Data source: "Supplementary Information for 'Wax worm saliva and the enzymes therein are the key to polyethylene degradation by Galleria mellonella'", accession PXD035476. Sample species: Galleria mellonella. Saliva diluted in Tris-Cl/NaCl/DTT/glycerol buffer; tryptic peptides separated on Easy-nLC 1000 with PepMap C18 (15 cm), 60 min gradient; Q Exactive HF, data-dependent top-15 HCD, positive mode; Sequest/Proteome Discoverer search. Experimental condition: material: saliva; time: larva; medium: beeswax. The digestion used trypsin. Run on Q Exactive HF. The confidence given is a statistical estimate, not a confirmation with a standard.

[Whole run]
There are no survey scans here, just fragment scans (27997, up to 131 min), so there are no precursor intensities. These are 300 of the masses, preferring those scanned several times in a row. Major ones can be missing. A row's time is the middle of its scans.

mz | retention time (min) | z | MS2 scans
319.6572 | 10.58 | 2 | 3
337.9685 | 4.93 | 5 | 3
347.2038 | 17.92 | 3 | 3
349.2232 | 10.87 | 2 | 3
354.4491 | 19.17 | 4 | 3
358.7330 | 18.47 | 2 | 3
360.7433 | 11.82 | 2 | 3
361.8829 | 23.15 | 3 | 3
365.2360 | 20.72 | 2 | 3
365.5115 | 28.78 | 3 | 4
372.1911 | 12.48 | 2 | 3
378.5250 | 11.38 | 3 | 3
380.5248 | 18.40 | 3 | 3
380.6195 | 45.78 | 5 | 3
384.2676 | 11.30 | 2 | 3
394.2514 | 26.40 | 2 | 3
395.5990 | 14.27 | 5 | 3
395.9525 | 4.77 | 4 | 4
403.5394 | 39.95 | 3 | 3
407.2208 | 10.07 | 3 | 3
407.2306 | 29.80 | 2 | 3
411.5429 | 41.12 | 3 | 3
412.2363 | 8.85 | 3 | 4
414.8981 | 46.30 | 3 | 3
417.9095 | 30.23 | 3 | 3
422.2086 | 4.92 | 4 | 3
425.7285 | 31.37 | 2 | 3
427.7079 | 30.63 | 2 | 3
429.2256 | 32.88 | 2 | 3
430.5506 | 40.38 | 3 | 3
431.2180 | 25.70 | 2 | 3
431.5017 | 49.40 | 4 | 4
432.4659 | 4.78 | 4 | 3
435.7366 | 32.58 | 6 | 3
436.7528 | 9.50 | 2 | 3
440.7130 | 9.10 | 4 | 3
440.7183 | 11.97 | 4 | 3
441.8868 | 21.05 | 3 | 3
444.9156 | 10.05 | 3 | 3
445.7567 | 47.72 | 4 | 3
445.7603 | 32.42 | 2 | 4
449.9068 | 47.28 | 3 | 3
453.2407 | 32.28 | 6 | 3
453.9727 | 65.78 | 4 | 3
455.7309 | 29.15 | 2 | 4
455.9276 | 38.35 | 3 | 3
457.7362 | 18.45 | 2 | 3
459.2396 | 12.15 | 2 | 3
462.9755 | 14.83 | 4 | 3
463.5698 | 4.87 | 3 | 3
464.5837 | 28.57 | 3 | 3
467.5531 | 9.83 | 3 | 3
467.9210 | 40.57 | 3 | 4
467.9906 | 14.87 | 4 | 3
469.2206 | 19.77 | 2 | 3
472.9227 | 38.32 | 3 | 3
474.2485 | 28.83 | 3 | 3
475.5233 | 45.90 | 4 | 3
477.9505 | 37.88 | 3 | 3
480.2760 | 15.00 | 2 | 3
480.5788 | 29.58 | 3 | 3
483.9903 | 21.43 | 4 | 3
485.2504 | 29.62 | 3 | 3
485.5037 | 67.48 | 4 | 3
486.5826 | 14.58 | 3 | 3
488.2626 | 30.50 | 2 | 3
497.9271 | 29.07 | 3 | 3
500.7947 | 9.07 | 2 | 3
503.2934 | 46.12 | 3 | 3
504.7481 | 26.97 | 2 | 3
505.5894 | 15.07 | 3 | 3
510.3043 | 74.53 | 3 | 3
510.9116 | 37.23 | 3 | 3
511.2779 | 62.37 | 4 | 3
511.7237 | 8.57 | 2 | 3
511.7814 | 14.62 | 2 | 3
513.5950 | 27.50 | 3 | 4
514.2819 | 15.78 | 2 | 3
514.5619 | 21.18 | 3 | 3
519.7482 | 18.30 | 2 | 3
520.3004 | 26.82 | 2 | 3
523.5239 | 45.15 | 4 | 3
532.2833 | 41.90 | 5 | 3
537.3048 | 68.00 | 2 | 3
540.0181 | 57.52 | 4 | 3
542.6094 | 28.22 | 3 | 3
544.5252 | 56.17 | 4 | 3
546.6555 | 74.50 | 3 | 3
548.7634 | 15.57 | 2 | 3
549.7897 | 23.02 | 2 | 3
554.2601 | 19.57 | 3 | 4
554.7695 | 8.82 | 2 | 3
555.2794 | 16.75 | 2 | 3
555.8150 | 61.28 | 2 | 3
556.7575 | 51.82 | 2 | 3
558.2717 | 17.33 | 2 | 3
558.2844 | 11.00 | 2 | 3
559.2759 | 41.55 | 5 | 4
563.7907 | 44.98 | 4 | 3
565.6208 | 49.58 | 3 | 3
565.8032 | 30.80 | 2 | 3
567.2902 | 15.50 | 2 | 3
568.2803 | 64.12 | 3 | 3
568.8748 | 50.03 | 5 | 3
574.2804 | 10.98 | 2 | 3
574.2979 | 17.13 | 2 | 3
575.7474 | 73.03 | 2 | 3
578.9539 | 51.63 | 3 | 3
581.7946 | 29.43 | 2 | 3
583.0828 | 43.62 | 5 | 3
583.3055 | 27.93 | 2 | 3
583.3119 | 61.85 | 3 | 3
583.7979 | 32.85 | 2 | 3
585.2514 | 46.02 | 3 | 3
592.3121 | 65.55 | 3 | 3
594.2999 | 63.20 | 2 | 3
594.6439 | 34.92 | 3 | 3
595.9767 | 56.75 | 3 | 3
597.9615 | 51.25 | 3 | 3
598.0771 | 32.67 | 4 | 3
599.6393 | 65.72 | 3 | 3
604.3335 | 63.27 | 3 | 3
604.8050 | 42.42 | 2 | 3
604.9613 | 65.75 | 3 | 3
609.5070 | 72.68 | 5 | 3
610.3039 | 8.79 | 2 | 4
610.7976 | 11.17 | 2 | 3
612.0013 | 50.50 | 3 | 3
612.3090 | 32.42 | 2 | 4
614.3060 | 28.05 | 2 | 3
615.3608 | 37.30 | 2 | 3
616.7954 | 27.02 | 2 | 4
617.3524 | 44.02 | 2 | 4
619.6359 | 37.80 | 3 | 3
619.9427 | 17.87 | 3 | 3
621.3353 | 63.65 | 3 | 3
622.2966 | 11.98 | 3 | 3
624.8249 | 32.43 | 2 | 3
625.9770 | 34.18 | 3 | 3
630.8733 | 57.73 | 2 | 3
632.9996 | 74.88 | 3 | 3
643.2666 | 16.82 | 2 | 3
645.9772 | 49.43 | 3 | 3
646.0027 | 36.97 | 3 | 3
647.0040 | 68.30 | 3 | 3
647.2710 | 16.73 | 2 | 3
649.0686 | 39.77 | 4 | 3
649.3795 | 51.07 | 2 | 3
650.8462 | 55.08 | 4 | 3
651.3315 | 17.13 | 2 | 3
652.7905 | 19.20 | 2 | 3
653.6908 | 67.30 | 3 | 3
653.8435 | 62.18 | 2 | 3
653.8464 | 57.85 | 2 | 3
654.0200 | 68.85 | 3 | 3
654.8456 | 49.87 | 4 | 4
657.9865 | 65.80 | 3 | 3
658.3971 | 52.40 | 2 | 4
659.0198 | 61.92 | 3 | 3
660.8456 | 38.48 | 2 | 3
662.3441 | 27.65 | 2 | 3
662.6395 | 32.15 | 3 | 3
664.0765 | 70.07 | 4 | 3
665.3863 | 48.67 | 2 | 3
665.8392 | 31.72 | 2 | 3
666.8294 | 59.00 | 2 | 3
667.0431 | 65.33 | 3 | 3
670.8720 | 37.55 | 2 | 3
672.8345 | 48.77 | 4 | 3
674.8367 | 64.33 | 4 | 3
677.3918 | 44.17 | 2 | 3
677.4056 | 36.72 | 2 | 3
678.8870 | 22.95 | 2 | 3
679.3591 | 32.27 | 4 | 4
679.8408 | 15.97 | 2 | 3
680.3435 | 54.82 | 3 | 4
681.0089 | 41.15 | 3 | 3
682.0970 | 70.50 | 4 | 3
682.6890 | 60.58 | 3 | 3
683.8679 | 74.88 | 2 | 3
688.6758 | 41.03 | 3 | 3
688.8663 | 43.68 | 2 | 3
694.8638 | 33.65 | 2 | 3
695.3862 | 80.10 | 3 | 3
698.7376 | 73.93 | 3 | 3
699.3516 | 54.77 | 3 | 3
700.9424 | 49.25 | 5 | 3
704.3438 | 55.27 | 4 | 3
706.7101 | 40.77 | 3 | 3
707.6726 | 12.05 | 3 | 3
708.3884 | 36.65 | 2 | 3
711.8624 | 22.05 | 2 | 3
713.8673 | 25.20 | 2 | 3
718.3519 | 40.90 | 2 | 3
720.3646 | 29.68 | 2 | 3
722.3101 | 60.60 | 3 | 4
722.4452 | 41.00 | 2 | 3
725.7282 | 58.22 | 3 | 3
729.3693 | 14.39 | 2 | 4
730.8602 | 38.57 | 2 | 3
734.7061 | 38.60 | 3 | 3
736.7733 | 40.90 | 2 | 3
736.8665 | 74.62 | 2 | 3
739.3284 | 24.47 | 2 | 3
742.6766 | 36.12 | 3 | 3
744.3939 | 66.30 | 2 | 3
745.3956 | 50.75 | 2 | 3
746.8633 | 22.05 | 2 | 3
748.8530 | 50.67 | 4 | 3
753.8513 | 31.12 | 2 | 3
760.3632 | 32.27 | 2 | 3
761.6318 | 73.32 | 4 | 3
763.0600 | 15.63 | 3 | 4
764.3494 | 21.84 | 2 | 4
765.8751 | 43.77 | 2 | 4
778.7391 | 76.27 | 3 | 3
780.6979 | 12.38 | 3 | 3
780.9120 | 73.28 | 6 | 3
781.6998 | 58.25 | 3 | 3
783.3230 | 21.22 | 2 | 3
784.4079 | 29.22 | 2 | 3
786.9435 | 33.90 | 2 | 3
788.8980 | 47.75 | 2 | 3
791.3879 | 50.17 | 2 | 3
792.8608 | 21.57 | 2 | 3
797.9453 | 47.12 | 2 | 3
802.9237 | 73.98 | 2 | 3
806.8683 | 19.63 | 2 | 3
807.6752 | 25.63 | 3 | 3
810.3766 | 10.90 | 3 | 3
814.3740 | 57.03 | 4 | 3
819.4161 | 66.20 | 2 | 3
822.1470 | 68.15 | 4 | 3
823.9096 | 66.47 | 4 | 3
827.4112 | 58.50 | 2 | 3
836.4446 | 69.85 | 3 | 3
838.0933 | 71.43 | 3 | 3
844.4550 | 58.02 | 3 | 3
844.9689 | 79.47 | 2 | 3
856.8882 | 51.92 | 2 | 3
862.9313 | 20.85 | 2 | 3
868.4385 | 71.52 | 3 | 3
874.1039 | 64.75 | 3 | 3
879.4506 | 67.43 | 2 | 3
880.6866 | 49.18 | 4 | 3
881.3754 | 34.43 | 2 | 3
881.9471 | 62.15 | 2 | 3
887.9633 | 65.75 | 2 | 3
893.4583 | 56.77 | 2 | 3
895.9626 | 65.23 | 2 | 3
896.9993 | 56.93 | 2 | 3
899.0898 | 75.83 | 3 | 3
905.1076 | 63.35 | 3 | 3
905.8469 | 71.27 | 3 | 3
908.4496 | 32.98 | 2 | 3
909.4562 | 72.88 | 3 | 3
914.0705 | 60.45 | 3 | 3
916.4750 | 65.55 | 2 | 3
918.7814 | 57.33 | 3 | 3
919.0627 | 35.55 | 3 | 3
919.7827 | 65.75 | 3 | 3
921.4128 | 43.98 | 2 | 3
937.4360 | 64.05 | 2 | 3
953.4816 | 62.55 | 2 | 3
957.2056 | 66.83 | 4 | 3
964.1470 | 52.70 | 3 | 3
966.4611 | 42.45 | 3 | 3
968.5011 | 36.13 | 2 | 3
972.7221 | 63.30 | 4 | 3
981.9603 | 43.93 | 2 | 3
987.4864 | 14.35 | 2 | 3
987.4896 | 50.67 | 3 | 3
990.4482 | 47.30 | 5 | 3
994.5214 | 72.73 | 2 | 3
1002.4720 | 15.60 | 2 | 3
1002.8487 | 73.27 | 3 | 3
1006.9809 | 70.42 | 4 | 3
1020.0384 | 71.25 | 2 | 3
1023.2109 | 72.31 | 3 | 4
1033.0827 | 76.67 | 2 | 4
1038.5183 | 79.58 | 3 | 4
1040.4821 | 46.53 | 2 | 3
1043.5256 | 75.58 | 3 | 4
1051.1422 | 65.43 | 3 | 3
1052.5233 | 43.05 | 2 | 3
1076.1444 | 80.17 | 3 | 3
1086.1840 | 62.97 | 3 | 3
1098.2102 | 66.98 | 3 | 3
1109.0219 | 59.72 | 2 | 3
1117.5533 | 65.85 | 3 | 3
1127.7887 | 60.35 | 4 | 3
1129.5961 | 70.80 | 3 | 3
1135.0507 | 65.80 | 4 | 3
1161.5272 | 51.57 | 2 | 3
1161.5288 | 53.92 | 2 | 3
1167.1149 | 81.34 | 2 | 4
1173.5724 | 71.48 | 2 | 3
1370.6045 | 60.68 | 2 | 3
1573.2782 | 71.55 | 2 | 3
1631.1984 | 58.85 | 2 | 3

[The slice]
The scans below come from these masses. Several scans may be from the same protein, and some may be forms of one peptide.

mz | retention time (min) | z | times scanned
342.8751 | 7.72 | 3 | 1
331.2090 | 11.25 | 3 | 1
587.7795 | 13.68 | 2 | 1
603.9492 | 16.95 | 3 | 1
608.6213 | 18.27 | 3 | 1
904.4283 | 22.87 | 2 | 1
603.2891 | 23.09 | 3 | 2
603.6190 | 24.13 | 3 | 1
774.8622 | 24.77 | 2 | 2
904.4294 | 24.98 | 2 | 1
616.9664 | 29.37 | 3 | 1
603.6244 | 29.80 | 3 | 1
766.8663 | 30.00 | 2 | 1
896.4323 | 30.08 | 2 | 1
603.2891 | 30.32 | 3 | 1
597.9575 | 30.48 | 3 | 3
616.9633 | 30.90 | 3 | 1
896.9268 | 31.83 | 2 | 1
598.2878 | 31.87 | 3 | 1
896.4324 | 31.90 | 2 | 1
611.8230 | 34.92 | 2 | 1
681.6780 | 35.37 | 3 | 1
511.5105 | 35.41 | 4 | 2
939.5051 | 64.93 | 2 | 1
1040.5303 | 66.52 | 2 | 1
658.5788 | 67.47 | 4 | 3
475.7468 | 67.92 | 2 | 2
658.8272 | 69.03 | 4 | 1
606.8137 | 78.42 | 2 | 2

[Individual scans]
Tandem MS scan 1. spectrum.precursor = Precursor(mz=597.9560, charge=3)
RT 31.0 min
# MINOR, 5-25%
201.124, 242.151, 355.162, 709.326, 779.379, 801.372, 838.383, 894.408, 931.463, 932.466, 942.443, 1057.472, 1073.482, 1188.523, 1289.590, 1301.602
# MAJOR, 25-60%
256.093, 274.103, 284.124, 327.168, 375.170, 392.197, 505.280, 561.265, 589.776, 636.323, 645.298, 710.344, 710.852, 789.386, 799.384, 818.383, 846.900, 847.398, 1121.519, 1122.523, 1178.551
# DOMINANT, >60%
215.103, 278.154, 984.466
Ion assignments:
  278.154 y2
  392.197 y3
  505.280 y4
  636.323 y5
  799.384 y6
  984.466 y8
  1121.519 y9
  561.265 y9^2
  1178.551 y10
  589.776 y10^2
  710.344 y12^2
  789.386 y14^2
  846.900 y15^2
  215.103 b2
  375.170 y3-NH3
  1289.590 y11-NH3
  645.298 y11-NH3^2
  838.383 y15-NH3^2
  284.124 b3-H2O
  355.162 b4-H2O
  847.398 b9-H2O
  242.151 LQ internal
  256.093 DSA-H2O internal
  274.103 DSA internal
  710.852 y12^2 M+1
  1122.523 y9 M+1
Best hit: VDSALQGHGQYMLNMK
Confidence: 99%
From: Acidic juvenile hormone-suppressible protein 1 (LOC113516266, A0ABM3N002)

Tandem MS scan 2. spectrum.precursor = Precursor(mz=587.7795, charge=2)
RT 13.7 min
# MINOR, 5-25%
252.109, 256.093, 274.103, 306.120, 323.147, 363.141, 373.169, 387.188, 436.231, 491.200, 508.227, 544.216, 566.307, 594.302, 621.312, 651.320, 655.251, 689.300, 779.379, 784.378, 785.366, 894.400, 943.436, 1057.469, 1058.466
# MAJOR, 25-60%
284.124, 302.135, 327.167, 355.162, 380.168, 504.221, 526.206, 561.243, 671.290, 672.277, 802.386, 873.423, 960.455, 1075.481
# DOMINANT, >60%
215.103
Relative to scan 1, this peptide measures about 617.30 Da lighter. Recurring here: scan 1's b2. Moved by the same mass: scan 1's y9 to 504.221 (y4 here), y10 to 561.243 (y5 here).
Ion assignments:
  504.221 y4
  561.243 y5
  689.300 y6
  802.386 y7
  873.423 y8
  960.455 y9
  1075.481 y10
  215.103 b2
  302.135 b3
  373.169 b4
  544.216 y5-NH3
  672.277 y6-NH3
  785.366 y7-NH3
  943.436 y9-NH3
  1057.469 y10-H2O
  284.124 b3-H2O
  355.162 b4-H2O
  252.109 GHG internal
  256.093 DSA-H2O internal
  274.103 DSA internal
  323.147 QGH internal
  380.168 QGHG internal
  387.188 DSAL internal
  436.231 LQGH internal
Best hit: VDSALQGHGQY
Confidence: 99%
From: Acidic juvenile hormone-suppressible protein 1 (LOC113516266, A0ABM3N002)

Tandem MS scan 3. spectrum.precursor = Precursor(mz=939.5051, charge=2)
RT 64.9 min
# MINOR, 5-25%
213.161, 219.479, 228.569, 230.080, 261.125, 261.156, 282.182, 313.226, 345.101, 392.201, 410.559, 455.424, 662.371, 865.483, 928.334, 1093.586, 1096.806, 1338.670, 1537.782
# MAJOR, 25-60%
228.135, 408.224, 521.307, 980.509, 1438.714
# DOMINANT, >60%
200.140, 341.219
Ion assignments:
  261.156 y2
  408.224 y3
  521.307 y4
  865.483 y8
  980.509 y9
  1093.586 y10
  1438.714 y13
  1537.782 y14
  228.135 b2
  341.219 b3
  200.140 a2
  313.226 a3
  213.161 LV internal
Best hit: NLLVTDEIDSASVLFNK
Confidence: 90%
From: Acidic juvenile hormone-suppressible protein 1 (LOC113516266, A0ABM3N002)

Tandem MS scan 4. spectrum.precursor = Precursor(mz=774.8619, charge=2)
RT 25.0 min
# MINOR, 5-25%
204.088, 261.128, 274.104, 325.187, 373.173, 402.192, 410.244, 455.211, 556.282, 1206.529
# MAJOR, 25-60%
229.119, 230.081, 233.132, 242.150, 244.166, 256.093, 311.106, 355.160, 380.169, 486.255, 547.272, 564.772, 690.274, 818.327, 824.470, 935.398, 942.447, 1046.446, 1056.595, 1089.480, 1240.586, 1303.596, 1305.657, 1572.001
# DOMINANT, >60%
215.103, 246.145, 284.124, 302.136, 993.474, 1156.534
Against scan 2, the neutral mass is about 374.16 Da heavier. Recurring here: that scan's b2, b3 and b4. Moved by the same mass: scan 2's y5 to 935.398 (y8 here).
Ion assignments:
  246.145 y2
  935.398 y8
  215.103 b2
  302.136 b3
  373.173 b4
  486.255 b5
  993.474 b10
  1156.534 b11
  229.119 y2-NH3
  1046.446 y9-NH3
  284.124 b3-H2O
  355.160 b4-H2O
  233.132 M[+15.9949]L-CO internal
  242.150 LQ internal
  256.093 DSA-H2O internal
  261.128 M[+15.9949]L internal
  274.104 DSA internal
  311.106 YM[+15.9949] internal
  380.169 QGHG internal
Best hit: VDSALQGHGQYM[+15.9949]LN
Confidence: 99%
From: Acidic juvenile hormone-suppressible protein 1 (LOC113516266, A0ABM3N002)

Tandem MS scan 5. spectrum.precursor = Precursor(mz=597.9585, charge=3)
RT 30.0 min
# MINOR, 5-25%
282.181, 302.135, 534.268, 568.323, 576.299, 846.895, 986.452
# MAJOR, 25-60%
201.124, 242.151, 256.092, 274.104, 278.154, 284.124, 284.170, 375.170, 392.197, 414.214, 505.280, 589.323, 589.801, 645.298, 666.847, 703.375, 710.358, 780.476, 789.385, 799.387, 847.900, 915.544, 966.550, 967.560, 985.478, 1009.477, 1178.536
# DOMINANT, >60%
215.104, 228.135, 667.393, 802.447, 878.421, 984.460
The same precursor as scan 1. Recurring here: scan 1's y2, y3, y4, y6, y8, y10, y14^2 and y15^2.
Ion assignments:
  278.154 y2
  392.197 y3
  505.280 y4
  799.387 y6
  984.460 y8
  1178.536 y10
  789.385 y14^2
  846.895 y15^2
  215.104 b2
  302.135 b3
  375.170 y3-NH3
  645.298 y11-NH3^2
  284.124 b3-H2O
  256.092 DSA-H2O internal
  274.104 DSA internal
Best hit: VDSALQGHGQYMLNMK
Confidence: 99%
From: Acidic juvenile hormone-suppressible protein 1 (LOC113516266, A0ABM3N002)

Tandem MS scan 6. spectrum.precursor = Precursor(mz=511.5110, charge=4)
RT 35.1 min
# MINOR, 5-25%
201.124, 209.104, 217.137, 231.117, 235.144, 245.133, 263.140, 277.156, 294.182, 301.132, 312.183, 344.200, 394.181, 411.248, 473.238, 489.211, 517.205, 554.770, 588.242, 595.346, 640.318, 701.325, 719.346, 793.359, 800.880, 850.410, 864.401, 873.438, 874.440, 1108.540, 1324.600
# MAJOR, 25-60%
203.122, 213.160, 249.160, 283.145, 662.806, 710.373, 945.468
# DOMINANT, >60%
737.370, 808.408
Ion assignments:
  411.248 y3
  640.318 y5
  737.370 y6
  808.408 y7
  945.468 y8
  473.238 y8^2
  1108.540 y9
  554.770 y9^2
  1324.600 y11
  662.806 y11^2
  719.346 y12^2
  800.880 y13^2
  850.410 y14^2
  213.160 b2
  344.200 b3
  201.124 IS internal
  203.122 MV-CO internal
  209.104 HA internal
  217.137 LM-CO internal
  231.117 MV internal
  235.144 VY-CO internal
  245.133 LM internal
  249.160 YI-CO internal
  263.140 VY internal
  277.156 YI internal
  301.132 YH internal
  394.181 MVY internal
  517.205 SEYH internal
Best hit: VLMVYISEYHAPNDVHR
Confidence: 99%
From: Acidic juvenile hormone-suppressible protein 1 (LOC113516266, A0ABM3N002)

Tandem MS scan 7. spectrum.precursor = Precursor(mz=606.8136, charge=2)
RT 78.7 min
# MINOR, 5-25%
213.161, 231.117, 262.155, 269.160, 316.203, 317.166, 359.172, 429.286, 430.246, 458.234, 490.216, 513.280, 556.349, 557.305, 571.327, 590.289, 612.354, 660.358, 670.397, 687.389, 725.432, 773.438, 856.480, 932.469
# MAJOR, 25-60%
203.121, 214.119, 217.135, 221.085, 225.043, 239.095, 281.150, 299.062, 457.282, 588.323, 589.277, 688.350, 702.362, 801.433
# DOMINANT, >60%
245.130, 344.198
Ion assignments:
  281.150 y2
  214.119 b3
  589.277 b6
  688.350 b7
  801.433 b8
  932.469 b9
  660.358 a7
  773.438 a8
  344.198 PFV internal
  457.282 PFVL internal
  588.323 PFVLM internal
  687.389 PFVLMV internal
Best hit: VGGMPFVLMVY
Confidence: 99%
From: Acidic juvenile hormone-suppressible protein 1 (LOC113516266, A0ABM3N002)

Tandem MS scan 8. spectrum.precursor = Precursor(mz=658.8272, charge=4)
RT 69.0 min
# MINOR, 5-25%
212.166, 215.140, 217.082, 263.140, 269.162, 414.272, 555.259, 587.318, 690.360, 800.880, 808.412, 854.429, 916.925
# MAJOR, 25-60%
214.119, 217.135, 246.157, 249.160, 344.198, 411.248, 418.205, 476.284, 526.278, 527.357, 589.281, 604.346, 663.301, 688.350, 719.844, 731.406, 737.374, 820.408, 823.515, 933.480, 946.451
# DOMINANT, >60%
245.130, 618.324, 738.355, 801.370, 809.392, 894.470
Against scan 7, this peptide measures about 1419.67 Da heavier. Recurring here: that scan's b3, b6 and b7.
Ion assignments:
  411.248 y3
  526.278 y4
  738.355 y6
  809.392 y7
  946.451 y8
  555.259 y9^2
  663.301 y11^2
  719.844 y12^2
  801.370 y13^2
  214.119 b3
  589.281 b6
  688.350 b7
  344.198 PFV internal
Best hit: VGGMPFVLMVYISEYHAPN[+0.9840]DVHR
Confidence: 95%
From: Acidic juvenile hormone-suppressible protein 1 (LOC113516266, A0ABM3N002)

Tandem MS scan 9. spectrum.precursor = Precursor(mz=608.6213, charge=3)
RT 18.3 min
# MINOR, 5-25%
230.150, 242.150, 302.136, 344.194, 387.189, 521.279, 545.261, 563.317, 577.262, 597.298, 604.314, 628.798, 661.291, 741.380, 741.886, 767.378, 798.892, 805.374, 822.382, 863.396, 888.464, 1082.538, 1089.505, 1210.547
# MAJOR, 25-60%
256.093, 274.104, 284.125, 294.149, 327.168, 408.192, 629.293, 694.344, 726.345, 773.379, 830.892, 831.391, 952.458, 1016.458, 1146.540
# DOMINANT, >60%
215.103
Relative to scan 5, the neutral mass is about 31.99 Da heavier. Shared peaks include scan 5's b2 and b3. Moved by the same mass, divided by the ion's charge: that scan's y8 to 1016.458, y10 to 1210.547, y14^2 to 805.374.
Ion assignments:
  294.149 y2
  408.192 y3
  521.279 y4
  1016.458 y8
  577.262 y9^2
  1210.547 y10
  726.345 y12^2
  805.374 y14^2
  215.103 b2
  302.136 b3
  230.150 y2-CH4SO
  344.194 y3-CH4SO
  604.314 y5-CH4SO
  767.378 y6-CH4SO
  952.458 y8-CH4SO
  545.261 y9-CH4SO^2
  1146.540 y10-CH4SO
  661.291 y11-NH3^2
  694.344 y12-CH4SO^2
  773.379 y14-CH4SO^2
  284.125 b3-H2O
  256.093 DSA-H2O internal
  274.104 DSA internal
  387.189 DSAL internal
Best hit: VDSALQGHGQYM[+15.9949]LNM[+15.9949]K
Confidence: 99%
From: Acidic juvenile hormone-suppressible protein 1 (LOC113516266, A0ABM3N002)

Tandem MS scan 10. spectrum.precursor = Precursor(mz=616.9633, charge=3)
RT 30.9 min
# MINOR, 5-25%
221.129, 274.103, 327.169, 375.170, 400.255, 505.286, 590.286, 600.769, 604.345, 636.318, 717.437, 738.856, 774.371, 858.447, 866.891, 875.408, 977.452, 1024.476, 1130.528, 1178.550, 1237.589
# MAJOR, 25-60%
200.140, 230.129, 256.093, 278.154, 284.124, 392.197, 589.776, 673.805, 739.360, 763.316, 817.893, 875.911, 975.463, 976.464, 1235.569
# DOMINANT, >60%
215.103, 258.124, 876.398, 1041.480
Ion assignments:
  278.154 y2
  392.197 y3
  505.286 y4
  1041.480 y8
  1178.550 y9
  589.776 y9^2
  1235.569 y10
  738.856 y12^2
  774.371 y13^2
  817.893 y14^2
  875.408 y15^2
  215.103 b2
  375.170 y3-NH3
  673.805 y11-NH3^2
  866.891 y15-NH3^2
  284.124 b3-H2O
  975.463 b10-H2O
  256.093 DSA-H2O internal
  274.103 DSA internal
  739.360 y12^2 M+1
  875.911 y15^2 M+1
  976.464 b10-H2O M+1
Best hit: VDSALQGHGQYM[+57.0215]LNMK
Confidence: 30%
Other contenders: VDSALQGH[+57.0215]GQYMLNMK [15%]
The doubt is over which residue is modified.
From: Acidic juvenile hormone-suppressible protein 1 (LOC113516266, A0ABM3N002), if the peptide is right

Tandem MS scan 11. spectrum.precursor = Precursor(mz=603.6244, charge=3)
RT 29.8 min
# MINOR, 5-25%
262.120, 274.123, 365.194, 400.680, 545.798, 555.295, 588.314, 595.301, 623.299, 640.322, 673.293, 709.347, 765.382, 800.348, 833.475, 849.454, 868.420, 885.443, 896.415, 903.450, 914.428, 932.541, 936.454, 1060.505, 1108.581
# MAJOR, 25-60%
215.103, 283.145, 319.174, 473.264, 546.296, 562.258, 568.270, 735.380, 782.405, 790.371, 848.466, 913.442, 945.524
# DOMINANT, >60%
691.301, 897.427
Ion assignments: -
Best hit: no reliable match

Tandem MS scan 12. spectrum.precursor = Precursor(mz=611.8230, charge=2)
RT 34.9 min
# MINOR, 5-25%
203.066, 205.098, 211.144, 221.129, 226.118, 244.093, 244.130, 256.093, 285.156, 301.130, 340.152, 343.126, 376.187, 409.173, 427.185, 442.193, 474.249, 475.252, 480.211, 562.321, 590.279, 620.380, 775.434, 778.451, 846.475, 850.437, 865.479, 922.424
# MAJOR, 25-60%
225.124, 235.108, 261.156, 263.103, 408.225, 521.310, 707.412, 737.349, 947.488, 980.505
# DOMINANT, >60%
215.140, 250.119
Against scan 3, this peptide measures about 655.36 Da lighter. The peaks in common include scan 3's y2, y3, y4, y8 and y9.
Ion assignments:
  261.156 y2
  408.225 y3
  521.310 y4
  620.380 y5
  707.412 y6
  778.451 y7
  865.479 y8
  980.505 y9
  244.130 y2-NH3
  225.124 b2-H2O
  340.152 b3-H2O
  427.185 b4-H2O
  215.140 a2
  203.066 DS internal
Best hit: EIDSASVLFNK
Confidence: 99%
From: Acidic juvenile hormone-suppressible protein 1 (LOC113516266, A0ABM3N002)

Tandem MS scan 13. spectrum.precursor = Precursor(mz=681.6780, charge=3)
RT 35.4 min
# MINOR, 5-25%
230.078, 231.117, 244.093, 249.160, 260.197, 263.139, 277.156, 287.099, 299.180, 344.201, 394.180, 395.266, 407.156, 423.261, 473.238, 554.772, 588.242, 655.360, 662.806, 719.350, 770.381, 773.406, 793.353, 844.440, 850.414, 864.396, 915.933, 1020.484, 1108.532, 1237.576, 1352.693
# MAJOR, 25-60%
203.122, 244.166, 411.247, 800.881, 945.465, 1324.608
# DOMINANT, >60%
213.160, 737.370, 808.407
The same neutral mass as scan 6, in a different charge state and at about the same time. Shared peaks include scan 6's y8^2, y9, y9^2, y11, y11^2, y12^2, y13^2 and y14^2.
Ion assignments:
  411.247 y3
  737.370 y6
  808.407 y7
  945.465 y8
  473.238 y8^2
  1108.532 y9
  554.772 y9^2
  1237.576 y10
  1324.608 y11
  662.806 y11^2
  719.350 y12^2
  800.881 y13^2
  850.414 y14^2
  915.933 y15^2
  213.160 b2
  344.201 b3
  203.122 MV-CO internal
  230.078 ND internal
  231.117 MV internal
  249.160 YI-CO internal
  263.139 VY internal
  277.156 YI internal
  394.180 MVY internal
Best hit: VLMVYISEYHAPNDVHR
Confidence: 99%
From: Acidic juvenile hormone-suppressible protein 1 (LOC113516266, A0ABM3N002)

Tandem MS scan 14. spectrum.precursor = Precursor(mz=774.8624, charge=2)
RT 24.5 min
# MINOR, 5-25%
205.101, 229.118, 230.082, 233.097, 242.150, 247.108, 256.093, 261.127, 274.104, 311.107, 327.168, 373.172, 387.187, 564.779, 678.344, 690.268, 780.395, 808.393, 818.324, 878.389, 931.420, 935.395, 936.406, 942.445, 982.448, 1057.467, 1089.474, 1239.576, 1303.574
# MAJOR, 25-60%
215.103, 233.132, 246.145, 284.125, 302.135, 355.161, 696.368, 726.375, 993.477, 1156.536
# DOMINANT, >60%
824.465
The same precursor as scan 4. Recurring here: that scan's b2, b3, b4, b10, b11, y2 and y8.
Ion assignments:
  246.145 y2
  878.389 y7
  935.395 y8
  215.103 b2
  302.135 b3
  373.172 b4
  808.393 b8
  993.477 b10
  1156.536 b11
  1303.574 b12
  229.118 y2-NH3
  284.125 b3-H2O
  355.161 b4-H2O
  1239.576 b12-CH4SO
  780.395 a8
  256.093 DSA-H2O internal
  274.104 DSA internal
  387.187 DSAL internal
  936.406 y8 M+1
Best hit: VDSALQGHGQYM[+15.9949]LN
Confidence: 99%
From: Acidic juvenile hormone-suppressible protein 1 (LOC113516266, A0ABM3N002)

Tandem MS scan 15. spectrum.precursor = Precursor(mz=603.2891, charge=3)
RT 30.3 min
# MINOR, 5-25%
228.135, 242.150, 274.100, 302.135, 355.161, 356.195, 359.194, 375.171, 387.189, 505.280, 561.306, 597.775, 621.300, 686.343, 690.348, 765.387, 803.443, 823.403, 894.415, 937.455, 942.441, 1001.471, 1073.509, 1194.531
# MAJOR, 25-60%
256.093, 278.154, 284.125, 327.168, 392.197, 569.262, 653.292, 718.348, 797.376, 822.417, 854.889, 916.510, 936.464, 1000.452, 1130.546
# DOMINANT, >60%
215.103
Relative to scan 9, this peptide measures about 16.00 Da lighter. Recurring here: that scan's b2 and b3. Moved by the same mass, divided by the ion's charge: that scan's y2 to 278.154, y3 to 392.197, y4 to 505.280, y8 to 1000.452, y9^2 to 569.262.
Ion assignments:
  278.154 y2
  392.197 y3
  505.280 y4
  1000.452 y8
  569.262 y9^2
  1194.531 y10
  597.775 y10^2
  718.348 y12^2
  797.376 y14^2
  854.889 y15^2
  215.103 b2
  302.135 b3
  375.171 y3-NH3
  936.464 y8-CH4SO
  1130.546 y10-CH4SO
  653.292 y11-NH3^2
  686.343 y12-CH4SO^2
  284.125 b3-H2O
  355.161 b4-H2O
  228.135 LN internal
  242.150 LQ internal
  387.189 DSAL internal
Best hit: VDSALQGHGQYM[+15.9949]LNMK
Confidence: 99%
From: Acidic juvenile hormone-suppressible protein 1 (LOC113516266, A0ABM3N002)

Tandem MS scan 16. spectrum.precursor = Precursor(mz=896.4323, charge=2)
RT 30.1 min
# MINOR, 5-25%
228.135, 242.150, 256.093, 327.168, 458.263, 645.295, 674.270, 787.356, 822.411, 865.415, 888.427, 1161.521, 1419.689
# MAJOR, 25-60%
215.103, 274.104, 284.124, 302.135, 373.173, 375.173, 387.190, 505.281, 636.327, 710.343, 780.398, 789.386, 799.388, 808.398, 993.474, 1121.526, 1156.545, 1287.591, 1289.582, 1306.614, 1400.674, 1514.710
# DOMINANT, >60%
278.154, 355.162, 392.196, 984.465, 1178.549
The same neutral mass as scan 5, in a different charge state and at about the same time. The peaks in common include that scan's b3, y2, y3, y4, y6, y8, y10 and y14^2.
Ion assignments:
  278.154 y2
  392.196 y3
  505.281 y4
  636.327 y5
  799.388 y6
  984.465 y8
  1121.526 y9
  1178.549 y10
  1306.614 y11
  1419.689 y12
  710.343 y12^2
  789.386 y14^2
  215.103 b2
  302.135 b3
  373.173 b4
  808.398 b8
  865.415 b9
  993.474 b10
  1156.545 b11
  1287.591 b12
  1400.674 b13
  1514.710 b14
  375.173 y3-NH3
  1161.521 y10-NH3
  1289.582 y11-NH3
  645.295 y11-NH3^2
  284.124 b3-H2O
  355.162 b4-H2O
  780.398 a8
  228.135 LN internal
  242.150 LQ internal
  256.093 DSA-H2O internal
  274.104 DSA internal
  387.190 DSAL internal
Best hit: VDSALQGHGQYMLNMK
Confidence: 99%
From: Acidic juvenile hormone-suppressible protein 1 (LOC113516266, A0ABM3N002)

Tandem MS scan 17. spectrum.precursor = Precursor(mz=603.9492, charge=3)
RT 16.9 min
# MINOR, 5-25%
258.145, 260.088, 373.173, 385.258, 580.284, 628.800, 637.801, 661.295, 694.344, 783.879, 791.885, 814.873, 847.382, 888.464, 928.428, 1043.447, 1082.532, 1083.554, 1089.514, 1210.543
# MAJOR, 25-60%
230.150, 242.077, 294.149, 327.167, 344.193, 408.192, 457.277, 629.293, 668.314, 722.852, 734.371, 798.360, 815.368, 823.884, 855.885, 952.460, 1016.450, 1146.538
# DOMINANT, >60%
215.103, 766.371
Ion assignments:
  294.149 y2
  408.192 y3
  798.360 y14^2
  855.885 y15^2
  215.103 b2
  373.173 b4
  230.150 y2-CH4SO
  344.193 y3-CH4SO
  457.277 y4-CH4SO
  766.371 y14-CH4SO^2
  823.884 y15-CH4SO^2
Best hit: VDSALQ[+0.9840]GHGQ[+0.9840]YMLNM[+15.9949]K
Confidence: 25%
Other contenders: VDSALQ[+0.9840]GHGQYMLNM[+15.9949]K isolated at M+1 [15%]; VDSALQGHGQ[+0.9840]YMLNM[+15.9949]K isolated at M+1 [10%]
Either deamidation, or the instrument picked a heavier isotope.
From: Acidic juvenile hormone-suppressible protein 1 (LOC113516266, A0ABM3N002), if the peptide is right

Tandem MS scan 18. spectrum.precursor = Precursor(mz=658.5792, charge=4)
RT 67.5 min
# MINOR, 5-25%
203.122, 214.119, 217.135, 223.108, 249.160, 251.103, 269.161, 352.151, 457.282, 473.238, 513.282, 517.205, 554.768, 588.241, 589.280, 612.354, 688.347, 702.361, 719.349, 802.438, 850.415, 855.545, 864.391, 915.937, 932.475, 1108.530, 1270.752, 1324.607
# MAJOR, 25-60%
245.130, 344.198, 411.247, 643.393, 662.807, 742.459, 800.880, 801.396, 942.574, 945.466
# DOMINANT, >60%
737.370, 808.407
Compared with scan 8, the neutral mass is about 0.99 Da lighter. Recurring here: scan 8's b3, b6, b7 and y3. Moved by the same mass, divided by the ion's charge: scan 8's y6 to 737.370, y7 to 808.407, y8 to 945.466, y9^2 to 554.768, y11^2 to 662.807.
Ion assignments:
  411.247 y3
  737.370 y6
  808.407 y7
  945.466 y8
  473.238 y8^2
  1108.530 y9
  554.768 y9^2
  1324.607 y11
  662.807 y11^2
  719.349 y12^2
  800.880 y13^2
  850.415 y14^2
  915.937 y15^2
  214.119 b3
  589.280 b6
  688.347 b7
  932.475 b9
  217.135 PF-CO internal
  245.130 PF internal
  344.198 PFV internal
  457.282 PFVL internal
  517.205 SEYH internal
Best hit: VGGMPFVLMVYISEYHAPNDVHR
Confidence: 99%
From: Acidic juvenile hormone-suppressible protein 1 (LOC113516266, A0ABM3N002)

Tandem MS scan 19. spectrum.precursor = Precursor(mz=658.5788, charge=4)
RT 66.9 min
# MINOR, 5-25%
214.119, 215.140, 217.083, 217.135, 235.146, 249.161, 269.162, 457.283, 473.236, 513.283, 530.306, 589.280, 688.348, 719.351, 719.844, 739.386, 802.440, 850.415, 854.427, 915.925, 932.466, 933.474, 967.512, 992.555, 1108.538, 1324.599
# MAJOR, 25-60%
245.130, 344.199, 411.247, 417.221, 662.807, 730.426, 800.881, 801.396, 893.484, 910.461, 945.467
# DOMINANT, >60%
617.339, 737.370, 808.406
Same precursor as scan 18. The peaks in common include scan 18's y8^2, y9, y11, y11^2, y12^2, y13^2, y14^2 and y15^2.
Ion assignments:
  411.247 y3
  737.370 y6
  808.406 y7
  945.467 y8
  473.236 y8^2
  1108.538 y9
  1324.599 y11
  662.807 y11^2
  719.351 y12^2
  800.881 y13^2
  850.415 y14^2
  915.925 y15^2
  214.119 b3
  589.280 b6
  688.348 b7
  932.466 b9
  217.083 SE internal
  217.135 PF-CO internal
  245.130 PF internal
  344.199 PFV internal
  457.283 PFVL internal
Best hit: VGGMPFVLMVYISEYHAPNDVHR
Confidence: 99%
From: Acidic juvenile hormone-suppressible protein 1 (LOC113516266, A0ABM3N002)

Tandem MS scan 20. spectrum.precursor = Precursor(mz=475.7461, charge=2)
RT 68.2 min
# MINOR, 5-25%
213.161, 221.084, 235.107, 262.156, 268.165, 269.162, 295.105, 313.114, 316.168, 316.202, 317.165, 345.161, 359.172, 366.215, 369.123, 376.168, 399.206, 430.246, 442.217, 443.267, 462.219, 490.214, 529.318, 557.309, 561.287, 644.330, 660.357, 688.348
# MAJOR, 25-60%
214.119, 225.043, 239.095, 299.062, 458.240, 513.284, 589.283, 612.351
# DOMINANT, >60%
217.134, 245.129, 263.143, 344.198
Compared with scan 7, this peptide measures about 262.13 Da lighter. The peaks in common include scan 7's b3, b6 and b7.
Ion assignments:
  263.143 y2
  214.119 b3
  345.161 b4
  442.217 b5
  589.283 b6
  688.348 b7
  317.165 a4
  561.287 a6
  660.357 a7
Best hit: VGGMPFVLM
Confidence: 98%
From: Acidic juvenile hormone-suppressible protein 1 (LOC113516266, A0ABM3N002)

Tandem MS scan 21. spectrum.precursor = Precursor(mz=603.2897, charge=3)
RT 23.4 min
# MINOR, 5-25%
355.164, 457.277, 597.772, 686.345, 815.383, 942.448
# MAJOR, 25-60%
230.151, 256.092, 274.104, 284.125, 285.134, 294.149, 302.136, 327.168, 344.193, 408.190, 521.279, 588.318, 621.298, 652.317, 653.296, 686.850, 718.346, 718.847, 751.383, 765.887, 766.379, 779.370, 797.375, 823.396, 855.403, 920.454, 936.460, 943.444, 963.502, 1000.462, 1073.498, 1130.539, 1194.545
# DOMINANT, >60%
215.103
Same precursor as scan 15, but 7 min earlier. A modification may sit on another residue here, which would move the fragments between the two sites. Shared peaks include that scan's b2, b3, y8, y10, y10^2, y12^2 and y14^2.
Ion assignments:
  294.149 y2
  408.190 y3
  521.279 y4
  652.317 y5
  815.383 y6
  943.444 y7
  1000.462 y8
  1194.545 y10
  597.772 y10^2
  718.346 y12^2
  797.375 y14^2
  215.103 b2
  302.136 b3
  230.151 y2-CH4SO
  344.193 y3-CH4SO
  457.277 y4-CH4SO
  588.318 y5-CH4SO
  751.383 y6-CH4SO
  936.460 y8-CH4SO
  1130.539 y10-CH4SO
  653.296 y11-NH3^2
  686.345 y12-CH4SO^2
  284.125 b3-H2O
  355.164 b4-H2O
  256.092 DSA-H2O internal
  274.104 DSA internal
  686.850 y12-CH4SO^2 M+1
  718.847 y12^2 M+1
Best hit: VDSALQGHGQYMLNM[+15.9949]K
Confidence: 99%
From: Acidic juvenile hormone-suppressible protein 1 (LOC113516266, A0ABM3N002)

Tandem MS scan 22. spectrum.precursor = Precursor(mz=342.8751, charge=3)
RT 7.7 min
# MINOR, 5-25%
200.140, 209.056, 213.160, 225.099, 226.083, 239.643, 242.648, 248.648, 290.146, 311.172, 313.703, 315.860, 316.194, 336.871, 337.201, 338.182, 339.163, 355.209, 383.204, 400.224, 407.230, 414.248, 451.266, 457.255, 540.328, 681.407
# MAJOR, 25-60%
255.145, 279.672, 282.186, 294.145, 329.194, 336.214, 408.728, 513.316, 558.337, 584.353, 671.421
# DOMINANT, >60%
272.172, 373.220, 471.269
Ion assignments:
  272.172 y2
  373.220 y3
  558.337 y4
  279.672 y4^2
  671.421 y5
  336.214 y5^2
  255.145 y2-NH3
  355.209 y3-H2O
  540.328 y4-H2O
  225.099 b2-H2O
  226.083 b2-NH3
  338.182 b3-H2O
  339.163 b3-NH3
  451.266 b4-H2O
  336.871 p-H2O^3
  337.201 p-NH3^3
Best hit: QNILK[+57.0215]TPR
Confidence: 90%
From: Acidic juvenile hormone-suppressible protein 1 (LOC113516266, A0ABM3N002)

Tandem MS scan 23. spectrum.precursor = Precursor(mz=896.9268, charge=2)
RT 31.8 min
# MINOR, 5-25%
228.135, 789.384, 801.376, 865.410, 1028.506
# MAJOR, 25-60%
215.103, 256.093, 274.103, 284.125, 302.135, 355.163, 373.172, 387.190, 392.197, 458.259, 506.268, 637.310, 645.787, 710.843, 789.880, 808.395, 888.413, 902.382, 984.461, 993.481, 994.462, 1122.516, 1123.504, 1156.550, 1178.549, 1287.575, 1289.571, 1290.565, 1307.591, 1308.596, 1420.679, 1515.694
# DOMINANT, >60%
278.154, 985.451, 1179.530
Relative to scan 5, this peptide measures about 0.99 Da heavier. Recurring here: scan 5's b2, b3 and y2. Moved by the same mass, divided by the ion's charge: scan 5's y4 to 506.268, y8 to 985.451, y10 to 1179.530, y14^2 to 789.880.
Ion assignments:
  278.154 y2
  506.268 y4
  637.310 y5
  985.451 y8
  1122.516 y9
  1179.530 y10
  1307.591 y11
  1420.679 y12
  710.843 y12^2
  789.880 y14^2
  215.103 b2
  302.135 b3
  373.172 b4
  808.395 b8
  865.410 b9
  993.481 b10
  1156.550 b11
  1287.575 b12
  1515.694 b14
  1290.565 y11-NH3
  645.787 y11-NH3^2
  284.125 b3-H2O
  355.163 b4-H2O
  888.413 p-NH3^2
  256.093 DSA-H2O internal
  274.103 DSA internal
  387.190 DSAL internal
  1308.596 y11 M+1
Best hit: VDSALQGHGQYMLN[+0.9840]MK
Confidence: 95%
From: Acidic juvenile hormone-suppressible protein 1 (LOC113516266, A0ABM3N002)

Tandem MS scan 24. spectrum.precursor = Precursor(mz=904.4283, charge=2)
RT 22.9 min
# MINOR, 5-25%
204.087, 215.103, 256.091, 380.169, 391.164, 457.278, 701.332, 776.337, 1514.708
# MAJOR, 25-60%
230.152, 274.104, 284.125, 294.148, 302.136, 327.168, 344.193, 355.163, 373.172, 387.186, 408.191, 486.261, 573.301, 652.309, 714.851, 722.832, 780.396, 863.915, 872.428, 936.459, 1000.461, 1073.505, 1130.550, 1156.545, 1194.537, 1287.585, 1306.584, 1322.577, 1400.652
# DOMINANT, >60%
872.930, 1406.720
The same neutral mass as scan 15, in a different charge state, but 7 min earlier. A modification may sit on another residue here, which would move the fragments between the two sites. Shared peaks include that scan's b2, b3, y8 and y10.
Ion assignments:
  294.148 y2
  408.191 y3
  652.309 y5
  1000.461 y8
  1194.537 y10
  215.103 b2
  302.136 b3
  373.172 b4
  486.261 b5
  1156.545 b11
  1287.585 b12
  1400.652 b13
  1514.708 b14
  230.152 y2-CH4SO
  344.193 y3-CH4SO
  391.164 y3-NH3
  457.278 y4-CH4SO
  936.459 y8-CH4SO
  1130.550 y10-CH4SO
  284.125 b3-H2O
  355.163 b4-H2O
  872.428 p-CH4SO^2
  256.091 DSA-H2O internal
  274.104 DSA internal
  380.169 QGHG internal
  387.186 DSAL internal
  872.930 p-CH4SO^2 M+1
Best hit: VDSALQGHGQYMLNM[+15.9949]K
Confidence: 99%
From: Acidic juvenile hormone-suppressible protein 1 (LOC113516266, A0ABM3N002)

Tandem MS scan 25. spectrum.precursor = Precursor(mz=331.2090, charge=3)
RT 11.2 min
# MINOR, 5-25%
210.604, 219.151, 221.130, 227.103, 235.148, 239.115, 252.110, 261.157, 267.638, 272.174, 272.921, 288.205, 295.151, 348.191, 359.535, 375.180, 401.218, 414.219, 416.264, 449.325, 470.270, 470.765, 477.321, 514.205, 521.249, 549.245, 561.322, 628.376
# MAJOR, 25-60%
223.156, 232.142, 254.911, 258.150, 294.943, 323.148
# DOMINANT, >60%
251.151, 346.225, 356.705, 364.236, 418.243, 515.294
Ion assignments:
  232.142 y2
  418.243 y3
  515.294 y4
  258.150 y4^2
  628.376 y5
  251.151 b2
  364.236 b3
  477.321 b4
  401.218 y3-NH3
  346.225 b3-H2O
  223.156 a2
  449.325 a4
Best hit: HLLLPK[+58.0055]GR
Confidence: 75%
From: Acidic juvenile hormone-suppressible protein 1 (LOC113516266, A0ABM3N002), if the peptide is right

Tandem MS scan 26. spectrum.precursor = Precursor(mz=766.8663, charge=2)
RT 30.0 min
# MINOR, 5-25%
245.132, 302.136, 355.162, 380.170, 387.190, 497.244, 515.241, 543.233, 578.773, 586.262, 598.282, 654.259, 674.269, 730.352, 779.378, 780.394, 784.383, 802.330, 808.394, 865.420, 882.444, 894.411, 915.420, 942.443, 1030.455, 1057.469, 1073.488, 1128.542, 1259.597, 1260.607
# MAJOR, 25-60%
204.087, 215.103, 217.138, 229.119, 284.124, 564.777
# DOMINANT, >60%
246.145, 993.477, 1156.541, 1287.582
Against scan 4, this peptide measures about 15.99 Da lighter. The peaks in common include scan 4's b2, b3, b10, b11 and y2.
Ion assignments:
  246.145 y2
  215.103 b2
  302.136 b3
  808.394 b8
  865.420 b9
  993.477 b10
  497.244 b10^2
  1156.541 b11
  578.773 b11^2
  1287.582 b12
  229.119 y2-NH3
  284.124 b3-H2O
  355.162 b4-H2O
  1128.542 a11
  217.138 ML-CO internal
  245.132 ML internal
  380.170 QGHG internal
  387.190 DSAL internal
Best hit: VDSALQGHGQYMLN
Confidence: 99%
From: Acidic juvenile hormone-suppressible protein 1 (LOC113516266, A0ABM3N002)

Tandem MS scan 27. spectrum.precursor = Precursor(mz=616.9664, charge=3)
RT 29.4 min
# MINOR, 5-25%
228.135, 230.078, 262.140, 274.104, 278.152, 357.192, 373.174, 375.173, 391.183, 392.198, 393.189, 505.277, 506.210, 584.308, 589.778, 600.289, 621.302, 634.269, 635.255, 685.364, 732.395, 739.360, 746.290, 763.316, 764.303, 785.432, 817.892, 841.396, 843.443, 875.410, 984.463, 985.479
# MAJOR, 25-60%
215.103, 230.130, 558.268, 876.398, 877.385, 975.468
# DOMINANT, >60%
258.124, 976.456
Against scan 5, this peptide measures about 57.02 Da heavier. Shared peaks include that scan's b2, y2, y3, y4 and y8. Shifted by that mass, divided by the ion's charge: that scan's y14^2 to 817.892, y15^2 to 875.410.
Ion assignments:
  278.152 y2
  392.198 y3
  505.277 y4
  984.463 y8
  589.778 y9^2
  817.892 y14^2
  875.410 y15^2
  215.103 b2
  373.174 b4
  375.173 y3-NH3
Best hit: VDSALQGH[+57.0215]GQYMLNMK
Confidence: 55%
Other contenders: VDSALQGHGQYM[+57.0215]LNMK [15%]
The doubt is over which residue is modified.
From: Acidic juvenile hormone-suppressible protein 1 (LOC113516266, A0ABM3N002), if the peptide is right

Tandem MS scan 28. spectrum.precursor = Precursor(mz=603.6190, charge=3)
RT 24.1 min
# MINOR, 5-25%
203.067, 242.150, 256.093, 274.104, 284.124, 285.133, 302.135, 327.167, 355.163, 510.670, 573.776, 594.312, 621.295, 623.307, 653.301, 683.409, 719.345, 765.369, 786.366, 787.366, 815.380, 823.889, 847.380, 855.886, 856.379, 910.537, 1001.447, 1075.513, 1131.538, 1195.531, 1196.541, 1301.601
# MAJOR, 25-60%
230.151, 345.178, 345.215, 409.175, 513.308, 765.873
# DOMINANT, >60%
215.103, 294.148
Against scan 21, this peptide measures about 0.99 Da heavier. Recurring here: scan 21's b2, b3 and y2. Shifted by that mass: scan 21's y3 to 409.175, y5 to 653.301, y8 to 1001.447, y10 to 1195.531.
Ion assignments:
  294.148 y2
  409.175 y3
  653.301 y5
  1001.447 y8
  1195.531 y10
  215.103 b2
  302.135 b3
  230.151 y2-CH4SO
  345.178 y3-CH4SO
  284.124 b3-H2O
  355.163 b4-H2O
  256.093 DSA-H2O internal
  274.104 DSA internal
  1196.541 y10 M+1
Best hit: VDSALQGHGQYMLN[+0.9840]M[+15.9949]K
Confidence: 70%
From: Acidic juvenile hormone-suppressible protein 1 (LOC113516266, A0ABM3N002), if the peptide is right

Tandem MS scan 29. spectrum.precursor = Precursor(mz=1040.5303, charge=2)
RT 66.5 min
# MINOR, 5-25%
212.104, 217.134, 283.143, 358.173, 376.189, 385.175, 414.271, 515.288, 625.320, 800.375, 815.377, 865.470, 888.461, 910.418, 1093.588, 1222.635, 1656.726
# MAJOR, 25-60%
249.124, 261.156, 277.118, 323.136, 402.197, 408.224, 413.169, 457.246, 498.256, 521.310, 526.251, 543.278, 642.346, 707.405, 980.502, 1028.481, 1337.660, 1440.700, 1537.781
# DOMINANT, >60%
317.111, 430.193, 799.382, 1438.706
Relative to scan 3, the neutral mass is about 202.05 Da heavier. The peaks in common include scan 3's y2, y3, y4, y8, y9, y10, y13 and y14. Moved by the same mass: that scan's b2 to 430.193 (b4 here), b3 to 543.278 (b5 here).
Ion assignments:
  261.156 y2
  408.224 y3
  521.310 y4
  707.405 y6
  865.470 y8
  980.502 y9
  1093.588 y10
  1222.635 y11
  1337.660 y12
  1438.706 y13
  1537.781 y14
  317.111 b3
  430.193 b4
  543.278 b5
  642.346 b6
  413.169 b4-NH3
  526.251 b5-NH3
  625.320 b6-NH3
  402.197 a4
Best hit: SDNLLVTDEIDSASVLFNK
Confidence: 99%
From: Acidic juvenile hormone-suppressible protein 1 (LOC113516266, A0ABM3N002)

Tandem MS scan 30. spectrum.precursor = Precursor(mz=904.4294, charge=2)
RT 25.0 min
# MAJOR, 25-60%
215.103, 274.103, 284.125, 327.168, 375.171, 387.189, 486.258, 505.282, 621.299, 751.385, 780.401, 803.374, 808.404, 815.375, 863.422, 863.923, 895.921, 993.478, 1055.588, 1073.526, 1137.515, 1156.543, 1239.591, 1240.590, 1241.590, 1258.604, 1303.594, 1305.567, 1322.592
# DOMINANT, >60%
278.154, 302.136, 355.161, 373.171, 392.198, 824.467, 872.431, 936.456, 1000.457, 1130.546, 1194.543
Same neutral mass as scan 15, at another charge, but 5 min earlier. Shared peaks include scan 15's b2, b3, y2, y3, y4, y8 and y10.
Ion assignments:
  278.154 y2
  392.198 y3
  505.282 y4
  815.375 y6
  1000.457 y8
  1137.515 y9
  1194.543 y10
  1322.592 y11
  215.103 b2
  302.136 b3
  373.171 b4
  486.258 b5
  808.404 b8
  993.478 b10
  1156.543 b11
  375.171 y3-NH3
  751.385 y6-CH4SO
  1073.526 y9-CH4SO
  1130.546 y10-CH4SO
  1258.604 y11-CH4SO
  1305.567 y11-NH3
  284.125 b3-H2O
  355.161 b4-H2O
  780.401 a8
  872.431 p-CH4SO^2
  895.921 p-NH3^2
  274.103 DSA internal
  387.189 DSAL internal
Best hit: VDSALQGHGQYM[+15.9949]LNMK
Confidence: 99%
From: Acidic juvenile hormone-suppressible protein 1 (LOC113516266, A0ABM3N002)

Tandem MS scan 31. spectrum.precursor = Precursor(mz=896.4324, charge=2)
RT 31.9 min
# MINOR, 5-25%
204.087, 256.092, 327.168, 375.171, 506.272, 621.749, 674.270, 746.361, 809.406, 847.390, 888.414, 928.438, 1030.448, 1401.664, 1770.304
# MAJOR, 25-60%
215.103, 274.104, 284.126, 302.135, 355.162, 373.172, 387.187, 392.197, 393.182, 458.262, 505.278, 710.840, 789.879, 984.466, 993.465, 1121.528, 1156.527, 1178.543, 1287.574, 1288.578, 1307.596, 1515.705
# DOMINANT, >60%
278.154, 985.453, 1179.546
Same precursor as scan 16, but 2 min later. The peaks in common include scan 16's b11, b12, y2, y3, y4, y8, y9 and y10.
Ion assignments:
  278.154 y2
  392.197 y3
  505.278 y4
  984.466 y8
  1121.528 y9
  1178.543 y10
  215.103 b2
  302.135 b3
  373.172 b4
  993.465 b10
  1156.527 b11
  1287.574 b12
  375.171 y3-NH3
  284.126 b3-H2O
  355.162 b4-H2O
  256.092 DSA-H2O internal
  274.104 DSA internal
  387.187 DSAL internal
  1288.578 b12 M+1
Best hit: VDSALQGHGQYMLNMK
Confidence: 99%
From: Acidic juvenile hormone-suppressible protein 1 (LOC113516266, A0ABM3N002)

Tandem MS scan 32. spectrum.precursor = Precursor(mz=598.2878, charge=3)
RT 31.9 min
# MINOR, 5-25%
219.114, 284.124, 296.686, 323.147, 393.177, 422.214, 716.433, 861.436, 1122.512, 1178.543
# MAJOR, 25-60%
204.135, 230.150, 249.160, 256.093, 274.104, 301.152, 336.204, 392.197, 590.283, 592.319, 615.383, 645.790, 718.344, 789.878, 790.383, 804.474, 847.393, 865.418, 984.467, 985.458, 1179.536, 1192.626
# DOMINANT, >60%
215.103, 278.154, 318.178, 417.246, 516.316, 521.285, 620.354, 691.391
The same neutral mass as scan 23, at another charge and at about the same time. Shared peaks include that scan's b2, b9, y2, y8, y9, y10 and y14^2.
Ion assignments:
  278.154 y2
  393.177 y3
  985.458 y8
  1122.512 y9
  1179.536 y10
  789.878 y14^2
  847.393 y15^2
  215.103 b2
  865.418 b9
  645.790 y11-NH3^2
  284.124 b3-H2O
  790.383 b8-H2O
  256.093 DSA-H2O internal
  274.104 DSA internal
  323.147 QGH internal
Best hit: VDSALQGHGQYMLN[+0.9840]MK
Confidence: 80%
Other contenders: VDSALQGHGQ[+0.9840]YMLNMK [15%]
The doubt is over which residue is modified.
From: Acidic juvenile hormone-suppressible protein 1 (LOC113516266, A0ABM3N002)

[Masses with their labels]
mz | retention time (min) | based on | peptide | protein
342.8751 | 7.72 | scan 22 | QNILK[+57.0215]TPR | Acidic juvenile hormone-suppressible protein 1 (A0ABM3N002)
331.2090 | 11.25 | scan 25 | HLLLPK[+58.0055]GR (uncertain) | Acidic juvenile hormone-suppressible protein 1 (A0ABM3N002), if the peptide is right
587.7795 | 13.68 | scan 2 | VDSALQGHGQY | Acidic juvenile hormone-suppressible protein 1 (A0ABM3N002)
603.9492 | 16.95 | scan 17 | VDSALQ[+0.9840]GHGQ[+0.9840]YMLNM[+15.9949]K (only a guess) | Acidic juvenile hormone-suppressible protein 1 (A0ABM3N002), if the peptide is right
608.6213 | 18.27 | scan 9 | VDSALQGHGQYM[+15.9949]LNM[+15.9949]K | Acidic juvenile hormone-suppressible protein 1 (A0ABM3N002)
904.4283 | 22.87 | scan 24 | VDSALQGHGQYMLNM[+15.9949]K | Acidic juvenile hormone-suppressible protein 1 (A0ABM3N002)
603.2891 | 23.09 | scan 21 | VDSALQGHGQYMLNM[+15.9949]K | Acidic juvenile hormone-suppressible protein 1 (A0ABM3N002)
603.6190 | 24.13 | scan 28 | VDSALQGHGQYMLN[+0.9840]M[+15.9949]K (uncertain) | Acidic juvenile hormone-suppressible protein 1 (A0ABM3N002), if the peptide is right
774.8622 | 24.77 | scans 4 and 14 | VDSALQGHGQYM[+15.9949]LN | Acidic juvenile hormone-suppressible protein 1 (A0ABM3N002)
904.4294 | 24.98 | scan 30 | VDSALQGHGQYM[+15.9949]LNMK | Acidic juvenile hormone-suppressible protein 1 (A0ABM3N002)
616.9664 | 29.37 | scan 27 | VDSALQGH[+57.0215]GQYMLNMK (uncertain) | Acidic juvenile hormone-suppressible protein 1 (A0ABM3N002), if the peptide is right
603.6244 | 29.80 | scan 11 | unlabelled | -
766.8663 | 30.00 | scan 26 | VDSALQGHGQYMLN | Acidic juvenile hormone-suppressible protein 1 (A0ABM3N002)
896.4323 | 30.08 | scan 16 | VDSALQGHGQYMLNMK | Acidic juvenile hormone-suppressible protein 1 (A0ABM3N002)
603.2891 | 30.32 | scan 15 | VDSALQGHGQYM[+15.9949]LNMK | Acidic juvenile hormone-suppressible protein 1 (A0ABM3N002)
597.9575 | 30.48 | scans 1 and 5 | VDSALQGHGQYMLNMK | Acidic juvenile hormone-suppressible protein 1 (A0ABM3N002)
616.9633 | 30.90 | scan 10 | VDSALQGHGQYM[+57.0215]LNMK (only a guess) | Acidic juvenile hormone-suppressible protein 1 (A0ABM3N002), if the peptide is right
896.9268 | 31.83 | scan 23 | VDSALQGHGQYMLN[+0.9840]MK | Acidic juvenile hormone-suppressible protein 1 (A0ABM3N002)
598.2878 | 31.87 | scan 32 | VDSALQGHGQYMLN[+0.9840]MK (site uncertain) | Acidic juvenile hormone-suppressible protein 1 (A0ABM3N002)
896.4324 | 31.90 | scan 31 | VDSALQGHGQYMLNMK | Acidic juvenile hormone-suppressible protein 1 (A0ABM3N002)
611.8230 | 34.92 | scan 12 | EIDSASVLFNK | Acidic juvenile hormone-suppressible protein 1 (A0ABM3N002)
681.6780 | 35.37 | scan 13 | VLMVYISEYHAPNDVHR | Acidic juvenile hormone-suppressible protein 1 (A0ABM3N002)
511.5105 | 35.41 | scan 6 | VLMVYISEYHAPNDVHR | Acidic juvenile hormone-suppressible protein 1 (A0ABM3N002)
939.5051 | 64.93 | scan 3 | NLLVTDEIDSASVLFNK | Acidic juvenile hormone-suppressible protein 1 (A0ABM3N002)
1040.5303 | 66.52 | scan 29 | SDNLLVTDEIDSASVLFNK | Acidic juvenile hormone-suppressible protein 1 (A0ABM3N002)
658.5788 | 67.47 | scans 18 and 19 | VGGMPFVLMVYISEYHAPNDVHR | Acidic juvenile hormone-suppressible protein 1 (A0ABM3N002)
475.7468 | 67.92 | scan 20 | VGGMPFVLM | Acidic juvenile hormone-suppressible protein 1 (A0ABM3N002)
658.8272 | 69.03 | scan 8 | VGGMPFVLMVYISEYHAPN[+0.9840]DVHR | Acidic juvenile hormone-suppressible protein 1 (A0ABM3N002)
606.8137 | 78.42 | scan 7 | VGGMPFVLMVY | Acidic juvenile hormone-suppressible protein 1 (A0ABM3N002)

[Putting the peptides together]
- Scans 1, 2, 3, 4, 5, 6, 7, 8, 9, 12, 13, 14, 15, 16, 18, 19, 20, 21, 22, 23, 24, 26, 29, 30, 31 and 32: 11 peptides of Acidic juvenile hormone-suppressible protein 1 (LOC113516266, A0ABM3N002). These scans cover residues 572-614 and 623-645 of its 706 residues. Scans 10, 17, 25, 27 and 28 may belong here too.